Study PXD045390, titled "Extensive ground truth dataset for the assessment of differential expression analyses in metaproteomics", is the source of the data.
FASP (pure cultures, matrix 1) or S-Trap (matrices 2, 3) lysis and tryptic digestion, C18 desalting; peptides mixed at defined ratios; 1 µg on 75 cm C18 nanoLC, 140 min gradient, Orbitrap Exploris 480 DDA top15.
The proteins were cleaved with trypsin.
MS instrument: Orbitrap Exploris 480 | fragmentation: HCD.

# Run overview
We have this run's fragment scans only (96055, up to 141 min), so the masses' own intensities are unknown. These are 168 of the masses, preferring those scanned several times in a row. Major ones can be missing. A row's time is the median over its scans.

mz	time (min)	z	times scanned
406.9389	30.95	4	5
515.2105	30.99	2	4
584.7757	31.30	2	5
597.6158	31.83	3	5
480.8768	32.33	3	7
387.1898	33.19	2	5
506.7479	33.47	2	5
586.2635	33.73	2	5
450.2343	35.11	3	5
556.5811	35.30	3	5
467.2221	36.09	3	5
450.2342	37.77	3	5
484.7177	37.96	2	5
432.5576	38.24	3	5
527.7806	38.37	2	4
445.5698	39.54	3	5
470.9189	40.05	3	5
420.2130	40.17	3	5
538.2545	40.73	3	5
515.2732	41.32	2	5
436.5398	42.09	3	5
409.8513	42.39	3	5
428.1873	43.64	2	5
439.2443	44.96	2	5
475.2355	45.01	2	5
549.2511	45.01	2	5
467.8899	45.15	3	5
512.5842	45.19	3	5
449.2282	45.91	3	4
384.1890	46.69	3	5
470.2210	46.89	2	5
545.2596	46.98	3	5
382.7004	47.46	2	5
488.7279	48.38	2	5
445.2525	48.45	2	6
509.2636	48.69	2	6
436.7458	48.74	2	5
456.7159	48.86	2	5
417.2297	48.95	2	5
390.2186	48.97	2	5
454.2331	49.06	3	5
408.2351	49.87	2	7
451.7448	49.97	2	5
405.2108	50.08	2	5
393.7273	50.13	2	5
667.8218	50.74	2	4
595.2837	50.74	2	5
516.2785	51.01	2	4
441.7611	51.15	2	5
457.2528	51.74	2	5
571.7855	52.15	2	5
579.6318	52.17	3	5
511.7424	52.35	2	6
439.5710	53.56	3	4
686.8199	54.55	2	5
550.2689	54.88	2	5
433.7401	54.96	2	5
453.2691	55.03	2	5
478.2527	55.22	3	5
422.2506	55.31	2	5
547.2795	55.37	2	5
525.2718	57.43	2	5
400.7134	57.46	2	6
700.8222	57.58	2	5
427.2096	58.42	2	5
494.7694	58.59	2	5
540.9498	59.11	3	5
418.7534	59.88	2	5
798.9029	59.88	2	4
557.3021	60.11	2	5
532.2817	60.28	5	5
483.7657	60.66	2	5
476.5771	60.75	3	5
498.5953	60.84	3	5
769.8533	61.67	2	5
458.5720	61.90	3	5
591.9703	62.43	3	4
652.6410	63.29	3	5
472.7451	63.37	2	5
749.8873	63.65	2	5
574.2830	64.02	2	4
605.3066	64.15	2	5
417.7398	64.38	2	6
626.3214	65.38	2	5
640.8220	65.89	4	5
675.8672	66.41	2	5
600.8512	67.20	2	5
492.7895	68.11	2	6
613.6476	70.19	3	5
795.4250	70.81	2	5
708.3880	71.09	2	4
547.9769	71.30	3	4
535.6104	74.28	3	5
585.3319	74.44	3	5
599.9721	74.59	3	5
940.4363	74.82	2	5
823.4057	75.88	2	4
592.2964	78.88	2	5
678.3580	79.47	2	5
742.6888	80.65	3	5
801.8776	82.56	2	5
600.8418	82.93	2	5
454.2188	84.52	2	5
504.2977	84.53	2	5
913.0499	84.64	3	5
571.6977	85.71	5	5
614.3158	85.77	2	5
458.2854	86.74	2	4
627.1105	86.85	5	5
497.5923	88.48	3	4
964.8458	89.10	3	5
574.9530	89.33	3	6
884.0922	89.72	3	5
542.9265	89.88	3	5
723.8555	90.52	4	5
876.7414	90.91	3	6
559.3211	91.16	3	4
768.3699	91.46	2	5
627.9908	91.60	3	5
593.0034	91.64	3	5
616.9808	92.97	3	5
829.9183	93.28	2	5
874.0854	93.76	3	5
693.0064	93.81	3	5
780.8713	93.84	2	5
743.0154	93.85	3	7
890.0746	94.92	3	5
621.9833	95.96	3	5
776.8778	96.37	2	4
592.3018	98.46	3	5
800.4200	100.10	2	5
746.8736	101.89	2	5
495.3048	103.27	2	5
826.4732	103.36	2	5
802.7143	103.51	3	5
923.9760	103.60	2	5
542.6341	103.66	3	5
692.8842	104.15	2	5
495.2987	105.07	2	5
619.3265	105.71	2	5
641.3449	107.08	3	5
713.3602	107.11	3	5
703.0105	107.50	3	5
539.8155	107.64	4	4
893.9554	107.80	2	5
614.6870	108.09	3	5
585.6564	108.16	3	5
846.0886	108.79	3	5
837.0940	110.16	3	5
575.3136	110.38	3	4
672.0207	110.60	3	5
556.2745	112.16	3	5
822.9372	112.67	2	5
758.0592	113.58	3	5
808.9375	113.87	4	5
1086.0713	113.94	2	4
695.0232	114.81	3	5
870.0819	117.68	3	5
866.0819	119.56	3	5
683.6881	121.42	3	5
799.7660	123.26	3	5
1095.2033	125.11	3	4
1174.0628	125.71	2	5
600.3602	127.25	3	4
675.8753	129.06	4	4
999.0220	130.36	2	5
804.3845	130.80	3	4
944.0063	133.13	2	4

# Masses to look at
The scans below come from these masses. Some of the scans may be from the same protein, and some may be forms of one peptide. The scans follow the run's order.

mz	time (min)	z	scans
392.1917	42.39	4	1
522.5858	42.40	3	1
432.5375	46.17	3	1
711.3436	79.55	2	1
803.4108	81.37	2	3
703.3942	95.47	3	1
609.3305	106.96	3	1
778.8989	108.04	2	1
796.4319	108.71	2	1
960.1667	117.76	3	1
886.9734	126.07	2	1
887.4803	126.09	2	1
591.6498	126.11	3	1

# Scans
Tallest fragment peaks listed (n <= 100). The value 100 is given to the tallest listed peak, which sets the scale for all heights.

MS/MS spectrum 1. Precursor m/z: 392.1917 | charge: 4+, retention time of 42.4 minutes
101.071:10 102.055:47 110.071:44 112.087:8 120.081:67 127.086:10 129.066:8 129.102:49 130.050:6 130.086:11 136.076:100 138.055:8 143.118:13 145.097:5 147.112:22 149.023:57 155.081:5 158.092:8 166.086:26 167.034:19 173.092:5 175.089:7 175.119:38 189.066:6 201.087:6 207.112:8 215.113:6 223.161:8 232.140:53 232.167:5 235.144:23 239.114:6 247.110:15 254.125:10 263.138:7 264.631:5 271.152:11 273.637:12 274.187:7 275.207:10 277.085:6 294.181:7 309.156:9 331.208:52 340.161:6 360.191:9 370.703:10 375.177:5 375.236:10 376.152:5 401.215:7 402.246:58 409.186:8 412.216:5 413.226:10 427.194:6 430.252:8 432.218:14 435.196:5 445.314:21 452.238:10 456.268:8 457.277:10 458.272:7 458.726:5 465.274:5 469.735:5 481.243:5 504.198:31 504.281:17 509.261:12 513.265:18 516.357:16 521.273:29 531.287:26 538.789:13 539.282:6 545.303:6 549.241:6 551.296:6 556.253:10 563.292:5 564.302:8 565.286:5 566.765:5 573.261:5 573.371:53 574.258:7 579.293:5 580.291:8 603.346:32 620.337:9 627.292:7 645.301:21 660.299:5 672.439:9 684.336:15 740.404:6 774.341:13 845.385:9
Call: NRYDGGYHVETVR (prob. 0.99)
Protein: Transmembrane protein (pRL110032, Q1M705, Rhizobium johnstonii)
Fragment assignments: imm. E at 102.055, imm. H at 110.071, imm. R-17 at 112.087, imm. Y at 136.076, y1-17 at 158.092, y1 at 175.119, b2-17 at 254.125, b2 at 271.152, y2 at 274.187, y6(2+) at 370.703, y3 at 375.236, int. RYD at 435.196, y7(2+) at 452.238, y4 at 504.281, y9(2+) at 509.261, b4 at 549.241, y10(2+) at 566.765, y5 at 603.346, y6 at 740.404
Apparently also in the isolation window: TTHSFAEAVGR (3+, m/z 392.53): y2 at 232.140, y3 at 331.208, b3 at 340.161, y4 at 402.246, b4 at 427.194, y5 at 531.287, b5 at 574.258, b6 at 645.301, b7 at 774.341

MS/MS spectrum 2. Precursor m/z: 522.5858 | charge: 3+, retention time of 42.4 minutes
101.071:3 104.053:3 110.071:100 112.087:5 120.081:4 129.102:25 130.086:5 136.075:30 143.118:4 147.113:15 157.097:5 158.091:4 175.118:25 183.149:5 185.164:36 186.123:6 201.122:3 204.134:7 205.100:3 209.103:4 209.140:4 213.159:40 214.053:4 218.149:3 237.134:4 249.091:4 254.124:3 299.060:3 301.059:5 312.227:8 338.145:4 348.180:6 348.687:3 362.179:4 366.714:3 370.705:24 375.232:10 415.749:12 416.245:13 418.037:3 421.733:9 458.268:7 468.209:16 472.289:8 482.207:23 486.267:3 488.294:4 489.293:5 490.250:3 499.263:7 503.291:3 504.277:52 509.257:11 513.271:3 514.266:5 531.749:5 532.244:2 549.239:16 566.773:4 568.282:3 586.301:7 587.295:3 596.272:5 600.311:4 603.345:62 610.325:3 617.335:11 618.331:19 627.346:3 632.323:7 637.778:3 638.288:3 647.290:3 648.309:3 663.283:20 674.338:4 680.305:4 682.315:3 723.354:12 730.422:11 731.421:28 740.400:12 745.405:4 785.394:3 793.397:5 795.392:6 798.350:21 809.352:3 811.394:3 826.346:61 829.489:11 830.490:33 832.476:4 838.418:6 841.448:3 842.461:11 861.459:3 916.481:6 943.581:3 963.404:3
Same neutral mass as scan 1, in a different charge state and at about the same time. The peaks in common include scan 1's y1, y3, y4, y5, y6, y6(2+), y9(2+) and y10(2+).
Call: NRYDGGYHVETVR (prob. 0.99)
Protein: Transmembrane protein (pRL110032, Q1M705, Rhizobium johnstonii)
Fragment assignments: imm. H at 110.071, imm. R-17 at 112.087, imm. Y at 136.075, y1-17 at 158.091, y1 at 175.118, int. TV at 201.122, int. HV-28 at 209.140, int. HV at 237.134, b2-17 at 254.124, y6(2+) at 370.705, y3 at 375.232, b8(2+) at 482.207, y4-18 at 486.267, y4 at 504.277, y9(2+) at 509.257, b9(2+) at 531.749, b4 at 549.239, y10(2+) at 566.773, y5 at 603.345, b11-18(2+) at 637.778, y11(2+) at 648.309, b6 at 663.283, y6 at 740.400, a7 at 798.350, b7 at 826.346, b8 at 963.404
Apparently also in the isolation window: RLNDSHPIEEVGAK (3+, m/z 522.28): y1 at 147.113, y2 at 218.149, b4 at 499.263, y6 at 632.323, b6 at 723.354, y7 at 745.405, y8 at 842.461

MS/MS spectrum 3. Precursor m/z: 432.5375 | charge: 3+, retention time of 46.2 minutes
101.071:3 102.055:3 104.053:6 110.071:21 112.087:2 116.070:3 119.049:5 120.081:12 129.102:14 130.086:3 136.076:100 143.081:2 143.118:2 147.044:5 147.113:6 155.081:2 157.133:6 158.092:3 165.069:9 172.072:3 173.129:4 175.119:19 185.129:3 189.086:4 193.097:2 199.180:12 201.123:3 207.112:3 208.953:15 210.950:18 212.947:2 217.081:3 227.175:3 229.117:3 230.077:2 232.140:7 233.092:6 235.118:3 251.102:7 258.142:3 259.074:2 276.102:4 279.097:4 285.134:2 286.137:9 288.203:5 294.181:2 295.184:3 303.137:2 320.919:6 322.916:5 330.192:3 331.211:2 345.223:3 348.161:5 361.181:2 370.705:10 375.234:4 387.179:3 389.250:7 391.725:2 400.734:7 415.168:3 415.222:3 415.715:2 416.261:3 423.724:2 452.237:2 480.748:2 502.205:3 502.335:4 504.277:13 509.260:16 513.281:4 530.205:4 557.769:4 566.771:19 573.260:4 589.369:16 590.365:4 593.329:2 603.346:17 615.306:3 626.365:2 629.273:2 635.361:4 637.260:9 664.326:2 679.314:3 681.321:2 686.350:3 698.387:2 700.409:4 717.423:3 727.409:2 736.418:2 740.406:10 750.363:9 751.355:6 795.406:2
Against scan 2, the neutral mass is about 270.14 Da lighter. Shared peaks include that scan's y1, y3, y4, y5, y6, y6(2+), y9(2+) and y10(2+). Shifted by that mass: scan 2's b4 to 279.097 (b2 here).
Call: YDGGYHVETVR (prob. 0.99)
Protein: Transmembrane protein (pRL110032, Q1M705, Rhizobium johnstonii)
Fragment assignments: imm. E at 102.055, imm. H at 110.071, imm. R-17 at 112.087, imm. Y at 136.076, y1-17 at 158.092, int. TV-28 at 173.129, y1 at 175.119, int. TV at 201.123, int. VE at 229.117, int. DGG at 230.077, a2 at 251.102, b2 at 279.097, y6(2+) at 370.705, y3 at 375.234, y7(2+) at 452.237, y8(2+) at 480.748, y4 at 504.277, y9(2+) at 509.260, y10-18(2+) at 557.769, y10(2+) at 566.771, y5 at 603.346, y6 at 740.406

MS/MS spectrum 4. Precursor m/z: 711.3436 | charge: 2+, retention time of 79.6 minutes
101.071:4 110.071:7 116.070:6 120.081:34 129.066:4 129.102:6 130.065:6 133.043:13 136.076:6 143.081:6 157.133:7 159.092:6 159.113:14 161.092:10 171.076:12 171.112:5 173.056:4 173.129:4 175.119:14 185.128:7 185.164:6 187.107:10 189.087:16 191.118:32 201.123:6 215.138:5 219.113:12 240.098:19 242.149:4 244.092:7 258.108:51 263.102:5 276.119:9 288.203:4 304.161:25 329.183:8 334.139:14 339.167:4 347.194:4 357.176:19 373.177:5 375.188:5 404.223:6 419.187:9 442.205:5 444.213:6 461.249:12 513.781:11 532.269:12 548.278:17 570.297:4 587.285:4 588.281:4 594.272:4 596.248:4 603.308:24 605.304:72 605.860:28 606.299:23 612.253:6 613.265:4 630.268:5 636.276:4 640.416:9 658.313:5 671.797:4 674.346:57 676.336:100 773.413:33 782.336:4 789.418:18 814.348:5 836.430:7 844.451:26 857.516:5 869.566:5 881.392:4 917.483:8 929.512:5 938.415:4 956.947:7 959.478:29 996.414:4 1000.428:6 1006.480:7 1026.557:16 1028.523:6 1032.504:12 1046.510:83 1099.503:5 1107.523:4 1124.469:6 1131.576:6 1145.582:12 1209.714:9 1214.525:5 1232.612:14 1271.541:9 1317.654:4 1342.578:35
Call: STSVSDAVAALDER picked at isotope +1 (prob. 0.90)
Protein: Heat-inducible transcription repressor HrcA (hrcA, Q1MMD0, Rhizobium johnstonii)
Fragment assignments: a2 at 161.092, b2-18 at 171.076, y1 at 175.119, b2 at 189.087, int. AVA at 242.149, b3-18 at 258.108, b3 at 276.119, y2 at 304.161, a4 at 347.194, b4-18 at 357.176, b4 at 375.188, y3 at 419.187, b5-18 at 444.213, y4 at 532.269, y5 at 603.308, b7-18 at 630.268, y6 at 674.346, y7 at 773.413, y8 at 844.451, y9 at 959.478, y10 at 1046.510, y11 at 1145.582, y12 at 1232.612

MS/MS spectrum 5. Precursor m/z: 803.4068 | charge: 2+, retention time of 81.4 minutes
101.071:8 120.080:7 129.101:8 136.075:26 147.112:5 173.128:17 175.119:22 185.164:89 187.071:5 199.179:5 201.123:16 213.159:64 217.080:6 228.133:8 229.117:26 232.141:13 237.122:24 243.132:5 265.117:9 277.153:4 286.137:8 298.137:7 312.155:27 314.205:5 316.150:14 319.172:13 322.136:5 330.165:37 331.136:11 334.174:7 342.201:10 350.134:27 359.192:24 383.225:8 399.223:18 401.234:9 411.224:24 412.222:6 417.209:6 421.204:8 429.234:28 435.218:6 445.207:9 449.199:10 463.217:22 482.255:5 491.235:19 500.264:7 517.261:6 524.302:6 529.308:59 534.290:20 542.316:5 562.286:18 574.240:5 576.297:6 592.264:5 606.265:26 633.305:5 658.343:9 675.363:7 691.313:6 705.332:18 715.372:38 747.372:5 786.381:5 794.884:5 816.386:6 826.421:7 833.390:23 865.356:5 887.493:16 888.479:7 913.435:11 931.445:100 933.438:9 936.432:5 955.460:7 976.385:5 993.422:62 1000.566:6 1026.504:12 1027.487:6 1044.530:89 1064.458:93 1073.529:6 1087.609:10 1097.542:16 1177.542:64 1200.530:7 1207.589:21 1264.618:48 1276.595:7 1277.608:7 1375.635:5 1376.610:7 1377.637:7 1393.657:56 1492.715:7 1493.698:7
Call: IVEGYLESGEPLGSR (prob. 0.99)
Protein: Heat-inducible transcription repressor HrcA (hrcA, Q1MMD0, Rhizobium johnstonii)
Fragment assignments: imm. Y at 136.075, y1 at 175.119, a2 at 185.164, int. EG at 187.071, int. VE-28 at 201.123, b2 at 213.159, int. ES at 217.080, int. VE at 229.117, int. LE at 243.132, int. YL at 277.153, int. VEG at 286.137, int. LES-18 at 312.155, a3 at 314.205, y3 at 319.172, int. LES at 330.165, int. GYL at 334.174, b3 at 342.201, int. EGY at 350.134, b4 at 399.223, int. VEGY at 449.199, int. EGYL at 463.217, y5 at 529.308, a5 at 534.290, b5 at 562.286, b6 at 675.363, y7 at 715.372, y9-18 at 913.435, y9 at 931.445, y10 at 1044.530, y11 at 1207.589, y12 at 1264.618, y13-18 at 1375.635, y13 at 1393.657, y14 at 1492.715

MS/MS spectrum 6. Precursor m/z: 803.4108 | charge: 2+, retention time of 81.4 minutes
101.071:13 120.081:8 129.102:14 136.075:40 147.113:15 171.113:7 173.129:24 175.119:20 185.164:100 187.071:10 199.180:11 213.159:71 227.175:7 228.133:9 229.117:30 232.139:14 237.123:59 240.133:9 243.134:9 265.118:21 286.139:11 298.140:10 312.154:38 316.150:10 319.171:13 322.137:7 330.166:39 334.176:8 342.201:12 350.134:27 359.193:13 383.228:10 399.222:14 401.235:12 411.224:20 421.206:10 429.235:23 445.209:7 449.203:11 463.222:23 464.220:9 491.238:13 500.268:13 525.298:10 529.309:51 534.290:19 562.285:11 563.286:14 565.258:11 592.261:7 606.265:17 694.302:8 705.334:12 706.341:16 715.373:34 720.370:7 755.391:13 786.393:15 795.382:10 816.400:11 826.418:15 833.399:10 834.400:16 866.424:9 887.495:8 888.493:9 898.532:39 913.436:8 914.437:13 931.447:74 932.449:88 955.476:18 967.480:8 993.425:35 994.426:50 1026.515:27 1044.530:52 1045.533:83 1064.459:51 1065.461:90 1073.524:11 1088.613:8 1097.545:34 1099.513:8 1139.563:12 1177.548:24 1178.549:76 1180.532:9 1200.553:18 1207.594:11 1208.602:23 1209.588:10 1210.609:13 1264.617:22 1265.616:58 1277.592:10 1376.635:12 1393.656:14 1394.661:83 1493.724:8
The same precursor as scan 5 and at about the same time. Shared peaks include scan 5's y3, y5, y7, y9, y10, y11, y12 and y13.
Call: IVEGYLESGEPLGSR (prob. 0.99)
Protein: Heat-inducible transcription repressor HrcA (hrcA, Q1MMD0, Rhizobium johnstonii)
Fragment assignments: imm. Y at 136.075, y1 at 175.119, a2 at 185.164, b2 at 213.159, int. VEG at 286.139, int. LES-18 at 312.154, y3 at 319.171, int. LES at 330.166, int. GYL at 334.176, b3 at 342.201, int. EGY at 350.134, b4 at 399.222, int. VEGY at 449.203, y5 at 529.309, a5 at 534.290, b5 at 562.285, y7 at 715.373, y9-18 at 913.436, y9 at 931.447, y10-18 at 1026.515, y10 at 1044.530, y11 at 1207.594, y12 at 1264.617, y13-17 at 1376.635, y13 at 1393.656

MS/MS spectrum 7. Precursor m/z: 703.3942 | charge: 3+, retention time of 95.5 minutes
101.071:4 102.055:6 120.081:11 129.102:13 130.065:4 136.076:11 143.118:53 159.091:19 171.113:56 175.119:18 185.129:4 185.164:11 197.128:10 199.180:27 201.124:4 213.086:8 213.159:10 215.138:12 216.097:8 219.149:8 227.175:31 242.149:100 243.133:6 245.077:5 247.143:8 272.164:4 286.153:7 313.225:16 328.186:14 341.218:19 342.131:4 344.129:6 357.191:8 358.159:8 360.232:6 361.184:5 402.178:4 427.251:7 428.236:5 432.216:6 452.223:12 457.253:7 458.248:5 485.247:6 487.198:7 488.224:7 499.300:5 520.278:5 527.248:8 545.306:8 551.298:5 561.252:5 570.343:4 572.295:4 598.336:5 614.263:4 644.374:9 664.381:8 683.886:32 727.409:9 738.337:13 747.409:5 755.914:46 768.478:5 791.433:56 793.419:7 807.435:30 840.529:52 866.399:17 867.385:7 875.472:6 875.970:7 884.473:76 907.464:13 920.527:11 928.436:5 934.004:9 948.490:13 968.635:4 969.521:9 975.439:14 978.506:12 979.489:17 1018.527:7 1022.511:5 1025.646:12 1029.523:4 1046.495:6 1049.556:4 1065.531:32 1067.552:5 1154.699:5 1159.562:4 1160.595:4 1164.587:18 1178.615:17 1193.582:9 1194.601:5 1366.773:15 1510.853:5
Call: GIAVWAGSPDEGKPTQLIIR (prob. 0.90)
Protein: Heat-inducible transcription repressor HrcA (hrcA, Q1MMD0, Rhizobium johnstonii)
Fragment assignments: imm. Q at 101.071, imm. E at 102.055, a2 at 143.118, imm. W at 159.091, b2 at 171.113, y1 at 175.119, int. IA at 185.129, int. PD at 213.086, int. AGS at 216.097, b3 at 242.149, int. DE at 245.077, int. VW at 286.153, a4 at 313.225, b4 at 341.218, int. PDE at 342.131, int. AVW at 357.191, int. WAGS at 402.178, int. PDEGK at 527.248, a6 at 570.343, b6 at 598.336, y12(2+) at 683.886, y13(2+) at 727.409, y14(2+) at 755.914, y15(2+) at 791.433, y7 at 840.529, y16-18(2+) at 875.472, y16-18(2+) isotope at 875.970, y16(2+) at 884.473, y17(2+) at 934.004, y18(2+) at 969.521, y9 at 1025.646, y10 at 1154.699, y12 at 1366.773
Apparently also in the isolation window: LLLSANELVYNR (2+, m/z 702.90): b2 at 227.175, y3 at 452.223, y5 at 664.381, y6 at 793.419, y7 at 907.464, y8 at 978.506, y9 at 1065.531, y10 at 1178.615

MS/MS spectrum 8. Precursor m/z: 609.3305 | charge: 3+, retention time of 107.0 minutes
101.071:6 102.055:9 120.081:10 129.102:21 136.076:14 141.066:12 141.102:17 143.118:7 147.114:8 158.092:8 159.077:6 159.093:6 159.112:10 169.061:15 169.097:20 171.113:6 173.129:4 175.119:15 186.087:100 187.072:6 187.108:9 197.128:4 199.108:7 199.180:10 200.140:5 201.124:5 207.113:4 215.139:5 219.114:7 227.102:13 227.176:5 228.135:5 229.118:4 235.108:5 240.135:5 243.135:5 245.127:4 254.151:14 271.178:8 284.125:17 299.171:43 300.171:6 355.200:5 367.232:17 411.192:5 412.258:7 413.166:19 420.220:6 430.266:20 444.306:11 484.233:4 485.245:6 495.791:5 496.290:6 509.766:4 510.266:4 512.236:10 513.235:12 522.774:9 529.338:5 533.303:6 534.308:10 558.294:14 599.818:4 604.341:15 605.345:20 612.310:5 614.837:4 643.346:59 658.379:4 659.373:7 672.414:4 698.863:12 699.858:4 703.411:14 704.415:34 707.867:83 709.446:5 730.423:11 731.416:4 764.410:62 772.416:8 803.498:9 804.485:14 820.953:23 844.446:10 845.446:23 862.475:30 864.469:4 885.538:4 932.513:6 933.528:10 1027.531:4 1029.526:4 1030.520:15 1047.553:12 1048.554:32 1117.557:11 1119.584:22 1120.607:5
Call: ANLLEGLAGAEDLDRLR (prob. 0.99)
Protein: Heat-inducible transcription repressor HrcA (hrcA, Q1MMD0, Rhizobium johnstonii)
Fragment assignments: imm. E at 102.055, a2 at 158.092, b2-17 at 169.061, y1 at 175.119, b2 at 186.087, a3 at 271.178, b3 at 299.171, b4 at 412.258, y3 at 444.306, y9(2+) at 522.774, y10(2+) at 558.294, y11(2+) at 614.837, y12(2+) at 643.346, y5 at 672.414, y13-18(2+) at 698.863, y13(2+) at 707.867, y14(2+) at 764.410, y15(2+) at 820.953

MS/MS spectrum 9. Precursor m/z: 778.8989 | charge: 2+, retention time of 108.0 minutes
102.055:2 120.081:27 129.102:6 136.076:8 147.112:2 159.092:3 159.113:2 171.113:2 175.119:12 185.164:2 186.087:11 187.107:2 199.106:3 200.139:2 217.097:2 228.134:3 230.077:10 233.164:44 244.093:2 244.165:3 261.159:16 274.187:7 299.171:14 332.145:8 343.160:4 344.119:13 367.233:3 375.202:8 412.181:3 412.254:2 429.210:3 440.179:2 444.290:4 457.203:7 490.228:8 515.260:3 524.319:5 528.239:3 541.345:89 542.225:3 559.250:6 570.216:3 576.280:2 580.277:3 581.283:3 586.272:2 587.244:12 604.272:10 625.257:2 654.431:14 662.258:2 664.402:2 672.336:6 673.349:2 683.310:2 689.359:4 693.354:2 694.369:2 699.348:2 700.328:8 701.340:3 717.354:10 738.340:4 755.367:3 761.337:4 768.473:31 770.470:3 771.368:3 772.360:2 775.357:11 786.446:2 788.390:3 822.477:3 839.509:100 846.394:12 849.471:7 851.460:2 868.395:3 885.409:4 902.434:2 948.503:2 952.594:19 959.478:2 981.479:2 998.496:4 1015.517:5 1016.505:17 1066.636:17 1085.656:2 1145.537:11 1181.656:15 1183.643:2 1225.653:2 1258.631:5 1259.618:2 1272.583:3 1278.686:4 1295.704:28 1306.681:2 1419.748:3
Compared with scan 8, the neutral mass is about 269.19 Da lighter. Recurring here: that scan's b2, b3, b4 and y1.
Call: ANLLEGLAGAEDLDR (prob. 0.90)
Protein: Heat-inducible transcription repressor HrcA (hrcA, Q1MMD0, Rhizobium johnstonii)
Fragment assignments: imm. E at 102.055, y1 at 175.119, b2 at 186.087, b3 at 299.171, b4 at 412.254, y6-18 at 700.328, y7 at 775.357, y8 at 846.394, y9 at 959.478, y10-18 at 998.496, y10 at 1016.505, y11 at 1145.537, y12 at 1258.631
Apparently also in the isolation window: FINDNIANIPGIVR (2+, m/z 778.43): b2 at 261.159, y2 at 274.187, b3 at 375.202, y4 at 444.290, b4 at 490.228, y5 at 541.345, b5 at 604.272, y6 at 654.431, b6 at 717.354, y7 at 768.473, b7 at 788.390, y8 at 839.509, b8 at 902.434, y9 at 952.594, b9 at 1015.517, y10 at 1066.636, y11 at 1181.656, y12 at 1295.704

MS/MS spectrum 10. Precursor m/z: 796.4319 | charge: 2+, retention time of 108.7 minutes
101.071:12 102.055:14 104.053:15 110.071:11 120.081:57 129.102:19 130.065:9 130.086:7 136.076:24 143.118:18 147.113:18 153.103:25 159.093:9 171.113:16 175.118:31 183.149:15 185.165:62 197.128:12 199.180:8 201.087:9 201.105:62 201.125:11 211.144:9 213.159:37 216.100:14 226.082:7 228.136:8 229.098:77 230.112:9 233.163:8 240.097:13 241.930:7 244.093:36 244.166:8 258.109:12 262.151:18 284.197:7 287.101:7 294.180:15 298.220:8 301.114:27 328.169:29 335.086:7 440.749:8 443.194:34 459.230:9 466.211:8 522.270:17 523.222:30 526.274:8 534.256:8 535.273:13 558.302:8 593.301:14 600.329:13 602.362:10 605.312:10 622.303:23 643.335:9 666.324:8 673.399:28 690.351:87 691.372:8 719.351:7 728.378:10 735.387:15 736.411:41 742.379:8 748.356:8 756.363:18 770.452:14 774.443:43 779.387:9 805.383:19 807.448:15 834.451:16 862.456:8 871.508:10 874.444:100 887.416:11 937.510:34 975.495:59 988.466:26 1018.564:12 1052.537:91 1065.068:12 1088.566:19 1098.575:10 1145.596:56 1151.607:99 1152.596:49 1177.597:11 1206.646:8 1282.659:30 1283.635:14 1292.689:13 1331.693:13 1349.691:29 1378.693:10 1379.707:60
Call: IVPMVDYTAQLVSR (prob. 0.99)
Protein: Heat-inducible transcription repressor HrcA (hrcA, Q1MMD0, Rhizobium johnstonii)
Fragment assignments: imm. Q at 101.071, imm. M at 104.053, imm. Y at 136.076, y1 at 175.118, a2 at 185.165, b2 at 213.159, y2 at 262.151, int. VPM at 328.169, int. PMVD at 443.194, y5 at 602.362, y6 at 673.399, y12(2+) at 690.351, y7 at 774.443, y8 at 937.510, y9 at 1052.537, y10 at 1151.607, y11 at 1282.659, y12 at 1379.707
Apparently also in the isolation window: NEGFGLTPLEAMASR (2+, m/z 796.89): b2 at 244.093, b3 at 301.114, y8 at 874.444, y9 at 975.495, y11 at 1145.596, y13 at 1349.691

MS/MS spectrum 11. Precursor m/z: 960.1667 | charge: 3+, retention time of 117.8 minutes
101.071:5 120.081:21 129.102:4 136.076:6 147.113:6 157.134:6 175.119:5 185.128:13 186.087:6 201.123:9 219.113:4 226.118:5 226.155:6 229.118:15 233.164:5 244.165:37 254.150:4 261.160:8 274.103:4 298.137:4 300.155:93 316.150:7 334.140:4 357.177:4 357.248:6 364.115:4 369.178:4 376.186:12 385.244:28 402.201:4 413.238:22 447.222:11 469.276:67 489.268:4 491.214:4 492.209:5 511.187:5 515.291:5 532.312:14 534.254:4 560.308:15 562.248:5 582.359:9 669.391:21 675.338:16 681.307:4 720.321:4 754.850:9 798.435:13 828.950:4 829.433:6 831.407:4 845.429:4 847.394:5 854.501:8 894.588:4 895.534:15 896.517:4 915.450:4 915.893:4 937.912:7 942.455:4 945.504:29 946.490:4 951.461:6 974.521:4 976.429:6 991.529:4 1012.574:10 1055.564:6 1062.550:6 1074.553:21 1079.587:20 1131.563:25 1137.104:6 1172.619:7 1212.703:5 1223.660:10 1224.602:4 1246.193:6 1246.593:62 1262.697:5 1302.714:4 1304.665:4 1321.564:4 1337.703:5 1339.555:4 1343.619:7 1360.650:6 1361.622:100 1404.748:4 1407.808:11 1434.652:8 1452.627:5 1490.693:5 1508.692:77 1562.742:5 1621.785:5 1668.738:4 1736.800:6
Call: no reliable match

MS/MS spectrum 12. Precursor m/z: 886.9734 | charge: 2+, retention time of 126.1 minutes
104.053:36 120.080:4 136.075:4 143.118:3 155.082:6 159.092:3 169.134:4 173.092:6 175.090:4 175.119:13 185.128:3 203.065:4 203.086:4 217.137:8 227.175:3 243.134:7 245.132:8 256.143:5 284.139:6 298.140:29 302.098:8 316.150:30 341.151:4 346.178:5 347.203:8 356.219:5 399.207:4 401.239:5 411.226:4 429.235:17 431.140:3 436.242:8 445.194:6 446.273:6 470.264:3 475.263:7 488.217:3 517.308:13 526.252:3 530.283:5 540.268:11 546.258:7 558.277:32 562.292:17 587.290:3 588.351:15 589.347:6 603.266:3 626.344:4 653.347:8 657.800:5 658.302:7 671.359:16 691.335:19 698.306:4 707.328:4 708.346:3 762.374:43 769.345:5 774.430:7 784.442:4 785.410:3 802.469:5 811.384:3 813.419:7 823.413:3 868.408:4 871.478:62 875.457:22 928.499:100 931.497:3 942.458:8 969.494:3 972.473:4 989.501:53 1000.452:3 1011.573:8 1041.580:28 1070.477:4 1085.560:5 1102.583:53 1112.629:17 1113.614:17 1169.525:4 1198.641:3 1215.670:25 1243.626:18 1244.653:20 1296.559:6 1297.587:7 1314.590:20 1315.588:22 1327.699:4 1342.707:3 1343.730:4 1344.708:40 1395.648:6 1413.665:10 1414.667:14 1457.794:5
Call: DSLIEILNLAESGSGVR (prob. 0.99)
Protein: Heat-inducible transcription repressor HrcA (hrcA, Q1MMD0, Rhizobium johnstonii)
Fragment assignments: y1 at 175.119, int. LA at 185.128, b2 at 203.065, int. LI at 227.175, int. IE at 243.134, b3-18 at 298.140, b3 at 316.150, int. LIE at 356.219, a4 at 401.239, b4-18 at 411.226, b4 at 429.235, int. EILN at 470.264, y5 at 475.263, a5 at 530.283, b5-18 at 540.268, b5 at 558.277, y6 at 562.292, b6-18 at 653.347, b6 at 671.359, y7 at 691.335, y8 at 762.374, b7 at 784.442, y9 at 875.457, y10-17 at 972.473, y10 at 989.501, b9 at 1011.573, y11-17 at 1085.560, y11 at 1102.583, y12-17 at 1198.641, y12 at 1215.670, y13-17 at 1327.699, y13 at 1344.708, y14 at 1457.794

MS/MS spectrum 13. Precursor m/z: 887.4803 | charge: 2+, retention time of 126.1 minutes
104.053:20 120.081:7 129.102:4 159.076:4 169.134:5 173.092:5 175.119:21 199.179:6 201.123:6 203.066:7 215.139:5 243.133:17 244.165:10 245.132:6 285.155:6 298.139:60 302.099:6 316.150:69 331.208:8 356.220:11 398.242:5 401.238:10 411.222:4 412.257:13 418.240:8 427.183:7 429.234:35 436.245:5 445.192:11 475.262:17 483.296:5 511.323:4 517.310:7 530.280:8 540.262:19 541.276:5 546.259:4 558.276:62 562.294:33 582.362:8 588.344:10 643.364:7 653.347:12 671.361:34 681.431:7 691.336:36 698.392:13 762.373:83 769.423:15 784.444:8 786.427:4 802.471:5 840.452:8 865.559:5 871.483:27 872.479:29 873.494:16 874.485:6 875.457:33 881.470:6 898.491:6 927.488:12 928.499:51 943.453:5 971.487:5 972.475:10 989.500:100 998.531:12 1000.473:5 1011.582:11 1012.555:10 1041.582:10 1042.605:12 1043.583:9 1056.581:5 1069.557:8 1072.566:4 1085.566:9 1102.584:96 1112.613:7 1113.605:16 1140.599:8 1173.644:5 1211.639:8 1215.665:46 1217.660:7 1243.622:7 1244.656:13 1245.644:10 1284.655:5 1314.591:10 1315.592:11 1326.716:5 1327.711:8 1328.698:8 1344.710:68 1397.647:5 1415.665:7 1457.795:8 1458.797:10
Call: DSLIEILNLAESGSGVR picked at isotope +1 (prob. 0.99)
Protein: Heat-inducible transcription repressor HrcA (hrcA, Q1MMD0, Rhizobium johnstonii)
Fragment assignments: y1 at 175.119, int. SL at 201.123, b2 at 203.066, int. IE-28 at 215.139, int. IE at 243.133, b3-18 at 298.139, b3 at 316.150, y3 at 331.208, int. LIE at 356.220, a4 at 401.238, b4-18 at 411.222, int. LNLA at 412.257, y4 at 418.240, b4 at 429.234, y5 at 475.262, a5 at 530.280, b5-18 at 540.262, b5 at 558.276, y6 at 562.294, a6 at 643.364, b6-18 at 653.347, b6 at 671.361, y7 at 691.336, y8 at 762.373, b7 at 784.444, y9 at 875.457, b8 at 898.491, y10-18 at 971.487, y10-17 at 972.475, y10 at 989.500, y11-17 at 1085.566, y11 at 1102.584, y12 at 1215.665, y13 at 1344.710, y14 at 1457.795, y14 isotope at 1458.797

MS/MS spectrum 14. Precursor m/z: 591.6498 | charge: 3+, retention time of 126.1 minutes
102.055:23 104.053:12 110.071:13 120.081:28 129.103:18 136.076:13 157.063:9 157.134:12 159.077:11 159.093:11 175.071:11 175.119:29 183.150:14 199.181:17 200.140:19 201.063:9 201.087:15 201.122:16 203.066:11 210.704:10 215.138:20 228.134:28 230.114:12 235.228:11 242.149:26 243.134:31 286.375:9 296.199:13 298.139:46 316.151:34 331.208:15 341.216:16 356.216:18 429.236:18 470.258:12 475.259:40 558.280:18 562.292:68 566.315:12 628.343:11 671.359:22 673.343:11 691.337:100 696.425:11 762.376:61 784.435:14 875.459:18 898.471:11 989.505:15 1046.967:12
Same neutral mass as scan 12, at another charge and at about the same time. The peaks in common include scan 12's b7, y1, y5, y6, y7, y8, y9 and y10.
Call: DSLIEILNLAESGSGVR (prob. 0.99)
Protein: Heat-inducible transcription repressor HrcA (hrcA, Q1MMD0, Rhizobium johnstonii)
Fragment assignments: imm. E at 102.055, a2 at 175.071, y1 at 175.119, int. LN-28 at 200.140, int. AE at 201.087, int. SL at 201.122, b2 at 203.066, int. IE-28 at 215.138, int. LN at 228.134, int. IE at 243.134, b3-18 at 298.139, b3 at 316.151, y3 at 331.208, int. ILN at 341.216, int. LIE at 356.216, b4 at 429.236, int. EILN at 470.258, y5 at 475.259, b5 at 558.280, y6 at 562.292, b6 at 671.359, y7 at 691.337, y8 at 762.376, b7 at 784.435, y9 at 875.459, b8 at 898.471, y10 at 989.505

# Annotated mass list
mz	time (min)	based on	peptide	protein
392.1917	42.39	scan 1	NRYDGGYHVETVR	Transmembrane protein (Q1M705)
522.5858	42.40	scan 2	NRYDGGYHVETVR	Transmembrane protein (Q1M705)
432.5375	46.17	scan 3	YDGGYHVETVR	Transmembrane protein (Q1M705)
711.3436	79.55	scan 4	STSVSDAVAALDER picked at isotope +1	hrcA
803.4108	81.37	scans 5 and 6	IVEGYLESGEPLGSR	hrcA
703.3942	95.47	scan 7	GIAVWAGSPDEGKPTQLIIR	hrcA
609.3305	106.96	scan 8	ANLLEGLAGAEDLDRLR	hrcA
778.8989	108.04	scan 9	ANLLEGLAGAEDLDR	hrcA
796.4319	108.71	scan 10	IVPMVDYTAQLVSR	hrcA
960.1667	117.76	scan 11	no label	-
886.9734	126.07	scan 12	DSLIEILNLAESGSGVR	hrcA
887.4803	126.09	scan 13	DSLIEILNLAESGSGVR picked at isotope +1	hrcA
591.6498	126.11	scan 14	DSLIEILNLAESGSGVR	hrcA

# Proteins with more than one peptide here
- Scans 1, 2 and 3: 2 peptides of Transmembrane protein (pRL110032, Q1M705, Rhizobium johnstonii). These scans cover residues 83-95 of its 98 residues.
- Scans 4, 5, 6, 7, 8, 9, 10, 12, 13 and 14: 7 peptides of Heat-inducible transcription repressor HrcA (hrcA, Q1MMD0, Rhizobium johnstonii). These scans cover residues 5-18, 26-40, 233-252, 255-271, 281-297 and 343-356 of its 362 residues.